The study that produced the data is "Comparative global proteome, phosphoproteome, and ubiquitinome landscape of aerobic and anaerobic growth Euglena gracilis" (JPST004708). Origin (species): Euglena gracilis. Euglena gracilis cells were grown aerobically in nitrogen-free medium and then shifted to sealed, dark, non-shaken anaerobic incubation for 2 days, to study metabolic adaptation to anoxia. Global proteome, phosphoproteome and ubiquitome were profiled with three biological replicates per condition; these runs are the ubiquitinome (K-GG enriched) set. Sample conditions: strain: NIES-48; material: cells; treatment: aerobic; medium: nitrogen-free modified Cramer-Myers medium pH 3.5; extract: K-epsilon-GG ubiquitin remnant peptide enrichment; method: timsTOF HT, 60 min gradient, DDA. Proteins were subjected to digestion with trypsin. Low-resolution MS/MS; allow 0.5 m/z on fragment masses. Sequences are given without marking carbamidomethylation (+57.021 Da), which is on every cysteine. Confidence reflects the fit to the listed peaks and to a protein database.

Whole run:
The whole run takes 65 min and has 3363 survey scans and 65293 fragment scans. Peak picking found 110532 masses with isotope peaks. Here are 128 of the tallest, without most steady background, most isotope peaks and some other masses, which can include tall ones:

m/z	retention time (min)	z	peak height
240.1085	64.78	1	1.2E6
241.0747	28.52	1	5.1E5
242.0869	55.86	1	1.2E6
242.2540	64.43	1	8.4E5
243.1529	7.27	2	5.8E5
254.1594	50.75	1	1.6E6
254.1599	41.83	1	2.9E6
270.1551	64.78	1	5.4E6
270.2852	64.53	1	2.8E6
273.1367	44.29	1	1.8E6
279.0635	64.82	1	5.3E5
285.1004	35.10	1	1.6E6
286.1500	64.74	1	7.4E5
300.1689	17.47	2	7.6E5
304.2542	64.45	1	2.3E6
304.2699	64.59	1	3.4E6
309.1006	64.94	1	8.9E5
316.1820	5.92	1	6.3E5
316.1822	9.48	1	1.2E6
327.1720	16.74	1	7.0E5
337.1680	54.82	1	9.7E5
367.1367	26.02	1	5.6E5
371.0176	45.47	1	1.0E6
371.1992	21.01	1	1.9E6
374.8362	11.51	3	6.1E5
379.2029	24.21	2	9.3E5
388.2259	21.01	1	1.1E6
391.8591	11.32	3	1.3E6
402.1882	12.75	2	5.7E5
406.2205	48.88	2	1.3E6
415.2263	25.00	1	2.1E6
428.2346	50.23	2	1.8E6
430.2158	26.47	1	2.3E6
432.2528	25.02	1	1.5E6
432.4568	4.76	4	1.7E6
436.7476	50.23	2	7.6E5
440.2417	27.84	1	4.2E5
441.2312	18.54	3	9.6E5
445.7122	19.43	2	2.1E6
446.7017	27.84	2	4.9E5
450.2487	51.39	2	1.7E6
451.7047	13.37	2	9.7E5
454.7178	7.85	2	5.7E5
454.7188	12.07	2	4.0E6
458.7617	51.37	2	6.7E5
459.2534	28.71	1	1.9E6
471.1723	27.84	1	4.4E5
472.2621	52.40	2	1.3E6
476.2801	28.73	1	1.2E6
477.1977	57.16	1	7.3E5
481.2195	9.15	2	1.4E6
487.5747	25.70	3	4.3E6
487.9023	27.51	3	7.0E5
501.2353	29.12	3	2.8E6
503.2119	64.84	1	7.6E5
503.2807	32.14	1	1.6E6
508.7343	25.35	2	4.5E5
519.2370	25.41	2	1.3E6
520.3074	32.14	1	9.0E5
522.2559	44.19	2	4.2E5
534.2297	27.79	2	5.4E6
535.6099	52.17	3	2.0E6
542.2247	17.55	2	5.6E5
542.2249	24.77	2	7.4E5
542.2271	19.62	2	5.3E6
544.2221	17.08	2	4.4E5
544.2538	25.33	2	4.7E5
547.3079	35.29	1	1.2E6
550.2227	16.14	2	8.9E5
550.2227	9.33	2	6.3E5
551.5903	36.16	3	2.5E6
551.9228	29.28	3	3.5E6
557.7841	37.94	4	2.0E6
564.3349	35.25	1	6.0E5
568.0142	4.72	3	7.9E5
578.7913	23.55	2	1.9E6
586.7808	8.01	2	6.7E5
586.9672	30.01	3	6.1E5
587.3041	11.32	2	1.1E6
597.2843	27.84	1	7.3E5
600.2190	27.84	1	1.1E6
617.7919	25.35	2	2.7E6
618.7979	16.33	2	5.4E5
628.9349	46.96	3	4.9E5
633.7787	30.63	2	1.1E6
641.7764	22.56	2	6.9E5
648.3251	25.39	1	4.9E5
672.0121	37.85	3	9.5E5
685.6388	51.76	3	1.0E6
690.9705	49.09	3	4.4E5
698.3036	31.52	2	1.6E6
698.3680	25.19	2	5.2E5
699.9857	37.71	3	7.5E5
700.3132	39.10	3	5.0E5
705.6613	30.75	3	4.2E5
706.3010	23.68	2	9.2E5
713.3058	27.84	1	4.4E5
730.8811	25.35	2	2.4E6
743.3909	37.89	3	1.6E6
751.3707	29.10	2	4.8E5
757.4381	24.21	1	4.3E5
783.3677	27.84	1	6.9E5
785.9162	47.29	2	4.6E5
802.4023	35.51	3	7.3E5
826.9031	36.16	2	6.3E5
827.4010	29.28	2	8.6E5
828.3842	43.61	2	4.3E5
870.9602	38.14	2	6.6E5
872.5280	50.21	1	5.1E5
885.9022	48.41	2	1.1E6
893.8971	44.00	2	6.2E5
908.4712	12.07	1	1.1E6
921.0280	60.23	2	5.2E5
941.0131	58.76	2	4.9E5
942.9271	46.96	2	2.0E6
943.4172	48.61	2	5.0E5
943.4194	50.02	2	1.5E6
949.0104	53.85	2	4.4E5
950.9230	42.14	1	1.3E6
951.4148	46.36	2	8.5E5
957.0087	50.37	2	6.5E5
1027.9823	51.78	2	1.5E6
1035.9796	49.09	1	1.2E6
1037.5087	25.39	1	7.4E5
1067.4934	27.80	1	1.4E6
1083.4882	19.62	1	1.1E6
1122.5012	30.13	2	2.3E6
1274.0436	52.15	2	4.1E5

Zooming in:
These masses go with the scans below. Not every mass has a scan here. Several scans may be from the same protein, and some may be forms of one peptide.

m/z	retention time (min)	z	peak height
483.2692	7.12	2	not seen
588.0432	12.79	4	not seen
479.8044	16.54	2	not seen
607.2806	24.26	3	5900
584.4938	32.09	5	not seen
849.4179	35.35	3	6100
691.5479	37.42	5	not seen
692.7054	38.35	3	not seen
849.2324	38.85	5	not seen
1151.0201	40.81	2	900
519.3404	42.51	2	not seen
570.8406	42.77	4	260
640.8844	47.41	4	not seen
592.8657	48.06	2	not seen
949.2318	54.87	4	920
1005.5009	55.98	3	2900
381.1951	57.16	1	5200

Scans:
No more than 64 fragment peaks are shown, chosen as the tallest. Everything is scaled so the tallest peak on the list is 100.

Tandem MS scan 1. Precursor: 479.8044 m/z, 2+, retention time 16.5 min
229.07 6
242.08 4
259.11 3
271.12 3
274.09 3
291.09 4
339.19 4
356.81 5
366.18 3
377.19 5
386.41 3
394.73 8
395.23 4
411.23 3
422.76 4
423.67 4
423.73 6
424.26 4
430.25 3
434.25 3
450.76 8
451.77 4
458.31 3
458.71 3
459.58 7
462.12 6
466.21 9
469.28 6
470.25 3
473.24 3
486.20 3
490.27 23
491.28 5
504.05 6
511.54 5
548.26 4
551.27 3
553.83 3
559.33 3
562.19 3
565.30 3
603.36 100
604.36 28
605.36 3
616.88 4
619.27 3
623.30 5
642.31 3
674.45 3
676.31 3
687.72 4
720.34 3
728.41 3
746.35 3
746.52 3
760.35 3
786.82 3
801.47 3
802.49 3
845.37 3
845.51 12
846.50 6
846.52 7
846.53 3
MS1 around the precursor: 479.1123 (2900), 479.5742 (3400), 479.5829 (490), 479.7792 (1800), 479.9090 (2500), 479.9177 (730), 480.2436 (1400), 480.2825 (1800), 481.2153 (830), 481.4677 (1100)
Best candidate: LK[GG]LLTTR, probability 98%
Assignments:
259.11 → y2-NH3+
339.19 → b2-NH3+
377.19 → y3+
469.28 → b3+
473.24 → y4-NH3+
490.27 → y4+
491.28 → y4+ iso1
603.36 → y5+
604.36 → y5+ iso1
845.51 → y6+
846.50 → y6+ iso1

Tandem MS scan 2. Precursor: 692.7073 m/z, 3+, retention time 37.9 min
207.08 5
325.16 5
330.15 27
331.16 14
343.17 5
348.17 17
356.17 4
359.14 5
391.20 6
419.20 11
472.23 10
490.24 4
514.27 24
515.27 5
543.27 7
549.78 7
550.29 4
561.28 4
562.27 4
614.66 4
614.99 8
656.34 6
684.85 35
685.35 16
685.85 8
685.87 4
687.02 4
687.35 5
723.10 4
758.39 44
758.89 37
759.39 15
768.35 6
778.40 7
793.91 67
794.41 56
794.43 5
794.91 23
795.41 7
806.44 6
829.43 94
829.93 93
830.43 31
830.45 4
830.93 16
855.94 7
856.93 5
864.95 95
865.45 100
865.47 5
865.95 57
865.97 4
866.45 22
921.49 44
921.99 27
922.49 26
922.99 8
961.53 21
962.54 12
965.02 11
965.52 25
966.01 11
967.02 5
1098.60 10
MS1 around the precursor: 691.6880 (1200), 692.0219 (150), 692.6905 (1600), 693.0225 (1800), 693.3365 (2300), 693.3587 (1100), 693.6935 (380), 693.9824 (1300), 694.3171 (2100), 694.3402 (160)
Best candidate: FSIAAAFGNVHGVYKPGNVK, probability 99%
Assignments:
207.08 → a2+
330.15 → b3-H2O+
343.17 → y3-NH3+
348.17 → b3+
419.20 → b4+
472.23 → b5-H2O+
490.24 → b5+
514.27 → y5+
515.27 → y5+ iso1
543.27 → b6-H2O+
561.28 → b6+
656.34 → y12++
684.85 → y13++
758.39 → y14++
793.91 → y15++
829.43 → y16++
865.45 → y17++
921.49 → y18++
961.53 → y9+
962.54 → y9+ iso1
965.02 → y19++
1098.60 → y10+

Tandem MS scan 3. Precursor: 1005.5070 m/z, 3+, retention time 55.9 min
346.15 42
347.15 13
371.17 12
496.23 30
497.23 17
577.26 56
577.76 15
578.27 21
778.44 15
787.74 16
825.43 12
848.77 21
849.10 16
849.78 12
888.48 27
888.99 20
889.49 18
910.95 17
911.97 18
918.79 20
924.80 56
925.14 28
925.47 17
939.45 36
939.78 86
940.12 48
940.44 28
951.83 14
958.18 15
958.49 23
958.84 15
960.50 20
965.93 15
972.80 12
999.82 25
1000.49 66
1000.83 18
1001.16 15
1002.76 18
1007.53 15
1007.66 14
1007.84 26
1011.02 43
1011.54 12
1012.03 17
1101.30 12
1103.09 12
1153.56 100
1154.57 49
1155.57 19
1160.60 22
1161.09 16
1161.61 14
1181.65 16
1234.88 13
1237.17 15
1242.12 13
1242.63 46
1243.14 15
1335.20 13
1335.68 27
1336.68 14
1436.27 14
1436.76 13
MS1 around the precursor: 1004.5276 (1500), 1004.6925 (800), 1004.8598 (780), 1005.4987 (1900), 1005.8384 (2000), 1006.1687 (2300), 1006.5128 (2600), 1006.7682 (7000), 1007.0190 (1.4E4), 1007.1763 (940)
Best candidate: VVM[Oxidation]WYDNEWGYSQRVVDLTAVVAGKL, probability 90%
Assignments:
346.15 → b3+
778.44 → y15++
888.48 → y17++
939.78 → y24+++
965.93 → b15++
972.80 → y25+++ or y18-H2O++
999.82 → p-H2O+++
1103.09 → y20++
1160.60 → y21++
1242.63 → y22++
1335.20 → y23++

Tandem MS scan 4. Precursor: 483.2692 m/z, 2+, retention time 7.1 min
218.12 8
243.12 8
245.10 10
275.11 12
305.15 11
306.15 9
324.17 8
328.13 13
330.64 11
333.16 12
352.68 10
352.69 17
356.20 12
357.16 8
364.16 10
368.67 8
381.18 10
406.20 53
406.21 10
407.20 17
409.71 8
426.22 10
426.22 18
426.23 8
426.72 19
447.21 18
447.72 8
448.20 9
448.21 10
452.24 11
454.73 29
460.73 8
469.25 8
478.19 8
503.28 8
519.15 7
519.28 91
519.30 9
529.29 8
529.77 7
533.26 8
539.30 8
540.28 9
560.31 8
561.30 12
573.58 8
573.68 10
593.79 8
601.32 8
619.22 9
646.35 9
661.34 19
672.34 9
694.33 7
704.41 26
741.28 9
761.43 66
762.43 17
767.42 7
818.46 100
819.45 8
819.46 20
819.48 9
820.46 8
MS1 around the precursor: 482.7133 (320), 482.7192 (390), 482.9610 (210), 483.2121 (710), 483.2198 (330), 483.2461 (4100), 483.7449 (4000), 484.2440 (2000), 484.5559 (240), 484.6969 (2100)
Best candidate: FGK[GG]ITSAK, probability 99%
Assignments:
218.12 → y2+
305.15 → y3+
381.18 → y6++
406.20 → y4+
409.71 → y7++
447.21 → b3+
519.28 → y5+
560.31 → b4+
661.34 → b5+
761.43 → y6+
762.43 → y6+ iso1
818.46 → y7+

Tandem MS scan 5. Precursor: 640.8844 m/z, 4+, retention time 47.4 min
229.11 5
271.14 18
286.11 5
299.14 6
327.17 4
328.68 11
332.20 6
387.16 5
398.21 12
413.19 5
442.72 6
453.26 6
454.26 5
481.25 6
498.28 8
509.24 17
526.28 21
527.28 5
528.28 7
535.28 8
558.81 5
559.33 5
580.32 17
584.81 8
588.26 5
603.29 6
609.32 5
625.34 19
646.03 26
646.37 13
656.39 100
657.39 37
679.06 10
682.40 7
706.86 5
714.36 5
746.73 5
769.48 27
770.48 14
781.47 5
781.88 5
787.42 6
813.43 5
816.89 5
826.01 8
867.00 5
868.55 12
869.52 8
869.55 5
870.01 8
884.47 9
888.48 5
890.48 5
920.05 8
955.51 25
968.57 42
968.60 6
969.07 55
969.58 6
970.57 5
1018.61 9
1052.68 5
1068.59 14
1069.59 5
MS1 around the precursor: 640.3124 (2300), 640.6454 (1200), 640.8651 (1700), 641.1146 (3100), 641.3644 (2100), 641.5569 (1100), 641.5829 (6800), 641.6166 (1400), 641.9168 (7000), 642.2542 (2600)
Best candidate: AGAVNIVPTSTGAAKAVALVLPNLKGK, probability 99%
Assignments:
271.14 → a4+
299.14 → b4+
328.68 → y6++
332.20 → y3+
413.19 → b5+
498.28 → a6+ or y15+++
509.24 → b6-NH3+
526.28 → b6+
527.28 → b6+ iso1
559.33 → y5+
580.32 → y18+++
625.34 → b7+
646.03 → y20+++
656.39 → y6+
657.39 → y6+ iso1
679.06 → y21+++
769.48 → y7+
770.48 → y7+ iso1
826.01 → y17++
868.55 → y8+
870.01 → y18++
920.05 → y19++
969.07 → y20++
1018.61 → y21++
1052.68 → y10+
1068.59 → b12+
1069.59 → b12+ iso1

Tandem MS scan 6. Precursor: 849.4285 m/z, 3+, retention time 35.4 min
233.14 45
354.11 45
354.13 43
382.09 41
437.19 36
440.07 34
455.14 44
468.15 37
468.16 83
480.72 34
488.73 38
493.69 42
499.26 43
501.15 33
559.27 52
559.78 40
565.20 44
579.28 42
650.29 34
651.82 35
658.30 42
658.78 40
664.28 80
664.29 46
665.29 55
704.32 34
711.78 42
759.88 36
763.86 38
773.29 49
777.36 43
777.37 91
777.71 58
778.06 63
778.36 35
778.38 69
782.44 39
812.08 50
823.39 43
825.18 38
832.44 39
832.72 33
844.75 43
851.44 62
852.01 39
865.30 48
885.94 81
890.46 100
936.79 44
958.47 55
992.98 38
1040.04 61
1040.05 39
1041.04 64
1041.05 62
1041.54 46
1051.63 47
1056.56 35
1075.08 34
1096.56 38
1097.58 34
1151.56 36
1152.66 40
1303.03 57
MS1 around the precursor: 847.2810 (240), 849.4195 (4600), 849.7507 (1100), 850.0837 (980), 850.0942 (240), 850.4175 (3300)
Best candidate: DTHNPVIIQVSQGGAAFYCGKGVK, probability 99%
Assignments:
354.11 → b3+
468.16 → b4+
559.27 → b10++
565.20 → b5+
664.28 → b6+
759.88 → b15++
777.37 → b7+
885.94 → y17++
890.46 → b8+
958.47 → y8+
1040.04 → y20++
1151.56 → b22++

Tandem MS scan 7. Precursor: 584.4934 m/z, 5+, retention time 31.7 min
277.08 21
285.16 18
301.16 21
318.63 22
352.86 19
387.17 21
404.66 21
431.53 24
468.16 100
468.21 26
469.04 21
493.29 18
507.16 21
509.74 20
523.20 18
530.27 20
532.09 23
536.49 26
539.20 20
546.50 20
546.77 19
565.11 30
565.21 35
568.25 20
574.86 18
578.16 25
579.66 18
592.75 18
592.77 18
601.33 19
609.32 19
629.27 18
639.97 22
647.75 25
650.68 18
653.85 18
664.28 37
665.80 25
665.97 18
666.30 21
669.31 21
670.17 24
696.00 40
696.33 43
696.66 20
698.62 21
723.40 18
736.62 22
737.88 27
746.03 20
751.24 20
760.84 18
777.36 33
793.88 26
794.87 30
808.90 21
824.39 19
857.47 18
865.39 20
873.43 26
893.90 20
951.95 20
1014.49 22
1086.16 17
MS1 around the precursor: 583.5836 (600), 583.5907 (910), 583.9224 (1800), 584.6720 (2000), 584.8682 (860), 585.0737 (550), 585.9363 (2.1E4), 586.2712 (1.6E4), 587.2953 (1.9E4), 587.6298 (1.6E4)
Against scan 6, the neutral mass is about 372.17 Da heavier. The peaks in common include scan 6's b4+, b5+, b6+ and b7+.
Best candidate: DTHNPVIIQVSQGGAAFYCGKGVKDEK, probability 90%
Assignments:
468.16 → b4+
509.74 → b9++
565.21 → b5+
601.33 → y5-NH3+ or y17+++
664.28 → b6+
665.80 → y11++
777.36 → b7+
793.88 → y15++
794.87 → b16++
873.43 → b8-NH3+

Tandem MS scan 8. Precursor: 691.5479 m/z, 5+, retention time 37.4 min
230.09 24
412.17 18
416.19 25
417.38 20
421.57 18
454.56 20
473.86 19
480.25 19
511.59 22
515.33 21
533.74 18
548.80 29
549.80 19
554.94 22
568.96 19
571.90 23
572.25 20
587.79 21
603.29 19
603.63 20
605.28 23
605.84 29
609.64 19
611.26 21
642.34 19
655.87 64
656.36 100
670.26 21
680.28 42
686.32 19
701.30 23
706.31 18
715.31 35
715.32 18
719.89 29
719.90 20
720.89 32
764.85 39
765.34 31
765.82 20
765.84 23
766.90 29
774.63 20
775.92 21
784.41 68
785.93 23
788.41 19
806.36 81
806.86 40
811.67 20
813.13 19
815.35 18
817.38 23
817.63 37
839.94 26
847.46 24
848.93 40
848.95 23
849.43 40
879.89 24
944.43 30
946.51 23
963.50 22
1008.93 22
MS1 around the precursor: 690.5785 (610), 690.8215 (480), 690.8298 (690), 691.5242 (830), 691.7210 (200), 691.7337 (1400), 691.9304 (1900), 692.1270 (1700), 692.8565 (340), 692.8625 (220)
Best candidate: AVEECHGKFIEEVTQEEQTLYVQRFQKK, probability 90%
Assignments:
655.87 → y10++
706.31 → y5+
715.31 → b12++ or b18+++
764.85 → b13++
784.41 → y12++
806.36 → b14-H2O++
815.35 → b14++
848.93 → y13++ or y20+++
944.43 → b16++
963.50 → y15++

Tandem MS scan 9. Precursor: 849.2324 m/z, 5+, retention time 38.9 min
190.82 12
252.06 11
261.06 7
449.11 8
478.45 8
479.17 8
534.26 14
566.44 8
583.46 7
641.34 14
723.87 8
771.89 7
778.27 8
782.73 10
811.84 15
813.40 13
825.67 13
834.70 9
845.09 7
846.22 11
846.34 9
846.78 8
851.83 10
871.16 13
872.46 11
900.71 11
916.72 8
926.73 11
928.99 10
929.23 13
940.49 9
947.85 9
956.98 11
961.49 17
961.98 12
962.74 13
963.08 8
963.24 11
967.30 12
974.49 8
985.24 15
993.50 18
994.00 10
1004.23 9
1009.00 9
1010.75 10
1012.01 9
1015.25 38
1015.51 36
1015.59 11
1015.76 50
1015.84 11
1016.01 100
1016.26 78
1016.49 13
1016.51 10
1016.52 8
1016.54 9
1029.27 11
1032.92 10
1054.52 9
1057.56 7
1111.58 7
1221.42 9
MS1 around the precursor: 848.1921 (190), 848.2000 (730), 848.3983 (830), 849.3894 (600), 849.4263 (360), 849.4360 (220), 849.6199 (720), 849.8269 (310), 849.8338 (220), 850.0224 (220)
Best candidate: not identified

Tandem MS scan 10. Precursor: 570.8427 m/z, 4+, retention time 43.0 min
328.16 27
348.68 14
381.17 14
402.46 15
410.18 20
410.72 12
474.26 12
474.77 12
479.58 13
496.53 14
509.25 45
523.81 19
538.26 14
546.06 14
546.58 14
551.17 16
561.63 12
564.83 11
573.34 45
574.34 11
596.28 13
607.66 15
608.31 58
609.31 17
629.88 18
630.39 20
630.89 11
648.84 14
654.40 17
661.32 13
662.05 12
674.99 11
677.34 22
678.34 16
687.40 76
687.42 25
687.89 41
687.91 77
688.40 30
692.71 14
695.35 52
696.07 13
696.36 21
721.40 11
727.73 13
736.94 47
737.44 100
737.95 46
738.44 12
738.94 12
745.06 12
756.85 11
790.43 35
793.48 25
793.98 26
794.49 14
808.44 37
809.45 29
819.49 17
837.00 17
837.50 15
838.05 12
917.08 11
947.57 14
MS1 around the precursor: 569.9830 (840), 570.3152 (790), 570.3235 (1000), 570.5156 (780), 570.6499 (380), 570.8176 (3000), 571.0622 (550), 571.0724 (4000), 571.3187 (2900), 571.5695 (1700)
Best candidate: VPTPNVSIVDLVVKVDKKTTK, probability 99%
Assignments:
509.25 → b5+
573.34 → y10++
608.31 → b6+
609.31 → b6+ iso1
629.88 → y11++
677.34 → b7-H2O+
687.91 → y12++
695.35 → b7+
737.44 → y13++
790.43 → b8-H2O+
793.48 → y14++
808.44 → b8+
819.49 → y7+
837.00 → y15++
947.57 → y8+

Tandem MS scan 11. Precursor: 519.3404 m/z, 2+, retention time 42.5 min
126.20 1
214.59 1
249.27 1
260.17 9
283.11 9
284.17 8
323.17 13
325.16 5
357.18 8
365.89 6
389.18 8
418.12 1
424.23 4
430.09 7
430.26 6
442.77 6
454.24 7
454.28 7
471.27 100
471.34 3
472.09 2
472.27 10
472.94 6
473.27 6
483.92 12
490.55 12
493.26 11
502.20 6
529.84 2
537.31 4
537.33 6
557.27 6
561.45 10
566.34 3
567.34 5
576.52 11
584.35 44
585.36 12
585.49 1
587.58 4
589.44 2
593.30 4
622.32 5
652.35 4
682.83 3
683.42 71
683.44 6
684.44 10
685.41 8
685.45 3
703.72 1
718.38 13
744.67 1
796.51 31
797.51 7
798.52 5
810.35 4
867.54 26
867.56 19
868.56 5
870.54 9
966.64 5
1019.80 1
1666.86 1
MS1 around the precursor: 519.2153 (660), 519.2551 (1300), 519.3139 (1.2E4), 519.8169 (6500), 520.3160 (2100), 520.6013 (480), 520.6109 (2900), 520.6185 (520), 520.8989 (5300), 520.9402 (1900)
Best candidate: AVALVLPNLK, probability 99%
Assignments:
260.17 → y2+
357.18 → y3-NH3+
471.27 → y4+
483.92 → y9++
566.34 → y5-H2O+
584.35 → y5+
585.36 → y5+ iso1
683.42 → y6+
796.51 → y7+
797.51 → y7+ iso1
867.54 → y8+
966.64 → y9+

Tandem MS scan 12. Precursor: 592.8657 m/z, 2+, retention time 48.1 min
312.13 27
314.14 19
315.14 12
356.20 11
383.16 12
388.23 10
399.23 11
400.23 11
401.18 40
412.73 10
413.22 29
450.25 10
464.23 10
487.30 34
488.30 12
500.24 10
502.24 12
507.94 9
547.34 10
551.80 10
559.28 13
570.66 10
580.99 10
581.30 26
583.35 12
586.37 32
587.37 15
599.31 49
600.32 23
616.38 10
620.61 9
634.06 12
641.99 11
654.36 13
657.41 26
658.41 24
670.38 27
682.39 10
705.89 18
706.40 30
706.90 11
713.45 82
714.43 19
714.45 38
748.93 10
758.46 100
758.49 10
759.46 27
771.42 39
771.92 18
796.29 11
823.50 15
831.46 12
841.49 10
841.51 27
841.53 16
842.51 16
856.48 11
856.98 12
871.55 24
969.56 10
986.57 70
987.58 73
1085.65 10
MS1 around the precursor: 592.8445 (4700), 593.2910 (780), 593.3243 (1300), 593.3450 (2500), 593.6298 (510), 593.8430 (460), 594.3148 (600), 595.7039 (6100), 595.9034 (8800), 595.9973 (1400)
Best candidate: VVDLTAVVAGKL, probability 99%
Assignments:
314.14 → b3+
388.23 → y4+
399.23 → a4+
487.30 → y5+
488.30 → y5+ iso1
500.24 → a5+
581.30 → b6-H2O+
586.37 → y6+
587.37 → y6+ iso1
599.31 → b6+
600.32 → b6+ iso1
657.41 → y7+
758.46 → y8+
871.55 → y9+
969.56 → y10-NH3+
986.57 → y10+
1085.65 → y11+

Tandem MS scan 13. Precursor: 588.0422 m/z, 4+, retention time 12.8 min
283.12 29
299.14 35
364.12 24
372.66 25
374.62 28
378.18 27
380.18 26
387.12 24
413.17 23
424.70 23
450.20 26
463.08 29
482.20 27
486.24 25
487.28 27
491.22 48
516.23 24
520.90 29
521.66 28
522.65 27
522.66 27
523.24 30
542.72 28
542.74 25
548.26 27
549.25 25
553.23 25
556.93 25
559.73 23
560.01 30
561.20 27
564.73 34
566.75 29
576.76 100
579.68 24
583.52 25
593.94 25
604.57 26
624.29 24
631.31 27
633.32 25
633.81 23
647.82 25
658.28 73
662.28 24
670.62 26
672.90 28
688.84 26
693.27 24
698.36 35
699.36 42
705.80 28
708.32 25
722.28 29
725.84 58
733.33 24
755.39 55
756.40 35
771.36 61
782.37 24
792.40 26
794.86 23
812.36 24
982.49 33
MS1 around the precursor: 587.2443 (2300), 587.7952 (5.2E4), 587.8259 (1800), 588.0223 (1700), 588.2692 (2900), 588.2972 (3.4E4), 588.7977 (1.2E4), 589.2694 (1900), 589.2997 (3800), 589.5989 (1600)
Best candidate: K[GG]HDYLQGQIGNPEGPDKPNK, probability 99%
Assignments:
380.18 → b2+
450.20 → b6++
486.24 → y4+
491.22 → y9++
542.72 → b8++
548.26 → y10++
564.73 → y16+++
576.76 → y11++
633.32 → y12++
658.28 → b4+
698.36 → y6+
725.84 → y14++
733.33 → b12++
755.39 → y7+
756.40 → y7+ iso1
771.36 → b5+

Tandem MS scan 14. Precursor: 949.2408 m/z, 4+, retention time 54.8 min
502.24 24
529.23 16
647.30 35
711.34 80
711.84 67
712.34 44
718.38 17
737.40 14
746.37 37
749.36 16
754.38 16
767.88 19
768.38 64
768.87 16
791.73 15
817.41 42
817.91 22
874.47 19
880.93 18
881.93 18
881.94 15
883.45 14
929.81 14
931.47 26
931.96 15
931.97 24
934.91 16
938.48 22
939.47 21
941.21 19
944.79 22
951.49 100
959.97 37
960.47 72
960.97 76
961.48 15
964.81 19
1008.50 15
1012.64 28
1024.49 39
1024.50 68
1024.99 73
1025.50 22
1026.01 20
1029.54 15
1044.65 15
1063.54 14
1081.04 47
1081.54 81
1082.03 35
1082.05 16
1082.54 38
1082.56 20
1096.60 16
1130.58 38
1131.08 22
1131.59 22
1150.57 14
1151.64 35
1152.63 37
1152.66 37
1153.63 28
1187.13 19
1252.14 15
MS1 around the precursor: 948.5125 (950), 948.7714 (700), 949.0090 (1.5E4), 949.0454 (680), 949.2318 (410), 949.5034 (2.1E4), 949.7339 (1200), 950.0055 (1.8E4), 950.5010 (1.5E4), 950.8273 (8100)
Best candidate: DPAQAPWKELGVEIVIEGTGAFNSLDGSSKHLTAGAK, probability 90%
Assignments:
711.34 → b13++
749.36 → b7-NH3+
754.38 → y23+++
767.88 → b14++
817.41 → b15++ or y16++
880.93 → y18++
931.47 → y19++
938.48 → b17++
944.79 → p-H2O++++
960.47 → y20++
1024.99 → y21++
1081.04 → y22++
1130.58 → y23++
1187.13 → y24++
1252.14 → y25++

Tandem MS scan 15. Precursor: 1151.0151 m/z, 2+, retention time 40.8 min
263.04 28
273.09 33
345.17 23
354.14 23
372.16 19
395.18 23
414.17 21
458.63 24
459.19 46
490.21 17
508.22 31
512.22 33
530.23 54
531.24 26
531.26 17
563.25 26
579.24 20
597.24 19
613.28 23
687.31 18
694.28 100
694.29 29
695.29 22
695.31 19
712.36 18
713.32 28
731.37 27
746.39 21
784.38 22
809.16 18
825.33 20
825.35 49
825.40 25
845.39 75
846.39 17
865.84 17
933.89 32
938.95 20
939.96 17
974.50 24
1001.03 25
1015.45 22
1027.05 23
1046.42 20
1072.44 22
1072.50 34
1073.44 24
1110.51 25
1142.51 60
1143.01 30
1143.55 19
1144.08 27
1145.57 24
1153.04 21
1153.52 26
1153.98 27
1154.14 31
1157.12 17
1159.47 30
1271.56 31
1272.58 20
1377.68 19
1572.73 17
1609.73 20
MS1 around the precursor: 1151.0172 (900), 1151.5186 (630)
Best candidate: GTNVSATVDGQLSM[Oxidation]VMGEDM[Oxidation]VK, probability 95%
Assignments:
273.09 → b3+
354.14 → b4-H2O+
372.16 → b4+
459.19 → b5+
490.21 → y4-H2O+
508.22 → y4+
512.22 → b6-H2O+
530.23 → b6+
531.24 → b6+ iso1
613.28 → b7-H2O+
694.28 → y6+
712.36 → b8-H2O+
713.32 → b8-NH3+
825.35 → y7+
845.39 → b9+
846.39 → b9+ iso1
1072.44 → y20++
1143.55 → b12+
1271.56 → y11+
1272.58 → y11+ iso1
1377.68 → b14+

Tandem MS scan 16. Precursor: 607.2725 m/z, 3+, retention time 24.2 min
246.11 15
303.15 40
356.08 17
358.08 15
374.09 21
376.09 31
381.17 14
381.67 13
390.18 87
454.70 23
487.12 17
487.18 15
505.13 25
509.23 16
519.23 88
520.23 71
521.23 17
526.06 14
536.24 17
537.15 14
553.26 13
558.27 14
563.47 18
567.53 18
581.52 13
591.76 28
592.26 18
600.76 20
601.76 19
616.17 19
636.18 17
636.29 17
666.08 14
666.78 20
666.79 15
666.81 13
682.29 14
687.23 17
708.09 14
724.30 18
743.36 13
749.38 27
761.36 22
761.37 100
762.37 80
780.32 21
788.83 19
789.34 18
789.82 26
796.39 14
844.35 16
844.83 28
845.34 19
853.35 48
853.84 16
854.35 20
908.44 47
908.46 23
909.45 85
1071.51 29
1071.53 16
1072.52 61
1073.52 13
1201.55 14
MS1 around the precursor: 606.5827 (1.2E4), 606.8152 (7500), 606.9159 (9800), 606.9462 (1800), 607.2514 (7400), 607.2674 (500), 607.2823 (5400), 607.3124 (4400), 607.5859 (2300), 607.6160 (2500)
Best candidate: not identified

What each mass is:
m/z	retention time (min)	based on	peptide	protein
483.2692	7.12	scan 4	FGK[GG]ITSAK	PABP1D
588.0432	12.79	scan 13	K[GG]HDYLQGQIGNPEGPDKPNK	alc
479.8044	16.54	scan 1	LK[GG]LLTTR	Glyceraldehyde-3-phosphate dehydrogenase (A0A0S3IUP6)
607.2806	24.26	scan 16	not assigned	-
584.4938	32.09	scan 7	DTHNPVIIQVSQGGAAFYCGKGVKDEK	alc
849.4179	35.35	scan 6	DTHNPVIIQVSQGGAAFYCGKGVK	alc
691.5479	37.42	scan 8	AVEECHGKFIEEVTQEEQTLYVQRFQKK	PABP1D
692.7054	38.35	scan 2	FSIAAAFGNVHGVYKPGNVK	alc
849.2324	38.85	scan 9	not assigned	-
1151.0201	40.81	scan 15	GTNVSATVDGQLSM[Oxidation]VMGEDM[Oxidation]VK	Glyceraldehyde-3-phosphate dehydrogenase (A0A0S3IUP6)
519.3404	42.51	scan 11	AVALVLPNLK	Glyceraldehyde-3-phosphate dehydrogenase (A0A0S3IUP6)
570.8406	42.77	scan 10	VPTPNVSIVDLVVKVDKKTTK	Glyceraldehyde-3-phosphate dehydrogenase (A0A0S3IUP6)
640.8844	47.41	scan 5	AGAVNIVPTSTGAAKAVALVLPNLKGK	Glyceraldehyde-3-phosphate dehydrogenase (A0A0S3IUP6)
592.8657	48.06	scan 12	VVDLTAVVAGKL	Glyceraldehyde-3-phosphate dehydrogenase (A0A0S3IUP6)
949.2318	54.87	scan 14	DPAQAPWKELGVEIVIEGTGAFNSLDGSSKHLTAGAK	Glyceraldehyde-3-phosphate dehydrogenase (A0A0S3IUP6)
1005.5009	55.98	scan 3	VVM[Oxidation]WYDNEWGYSQRVVDLTAVVAGKL	Glyceraldehyde-3-phosphate dehydrogenase (A0A0S3IUP6)
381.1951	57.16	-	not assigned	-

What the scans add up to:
- Scans 1, 3, 5, 10, 11, 12, 14 and 15: 8 peptides of Glyceraldehyde-3-phosphate dehydrogenase (A0A0S3IUP6, Euglena gracilis). These scans cover residues 199-242, 326-352, 360-380 and 413-460 of its 460 residues.
- Scans 2, 6, 7 and 13: 4 peptides of fructose-bisphosphate aldolase (alc, Q42729, Euglena gracilis). These scans cover residues 50-76, 213-232 and 304-323 of its 363 residues.
- Scans 4 and 8: 2 peptides of Polyadenylate-binding protein (PABP1D, A0AA51UD16, Euglena gracilis). These scans cover residues 239-266 and 314-321 of its 615 residues.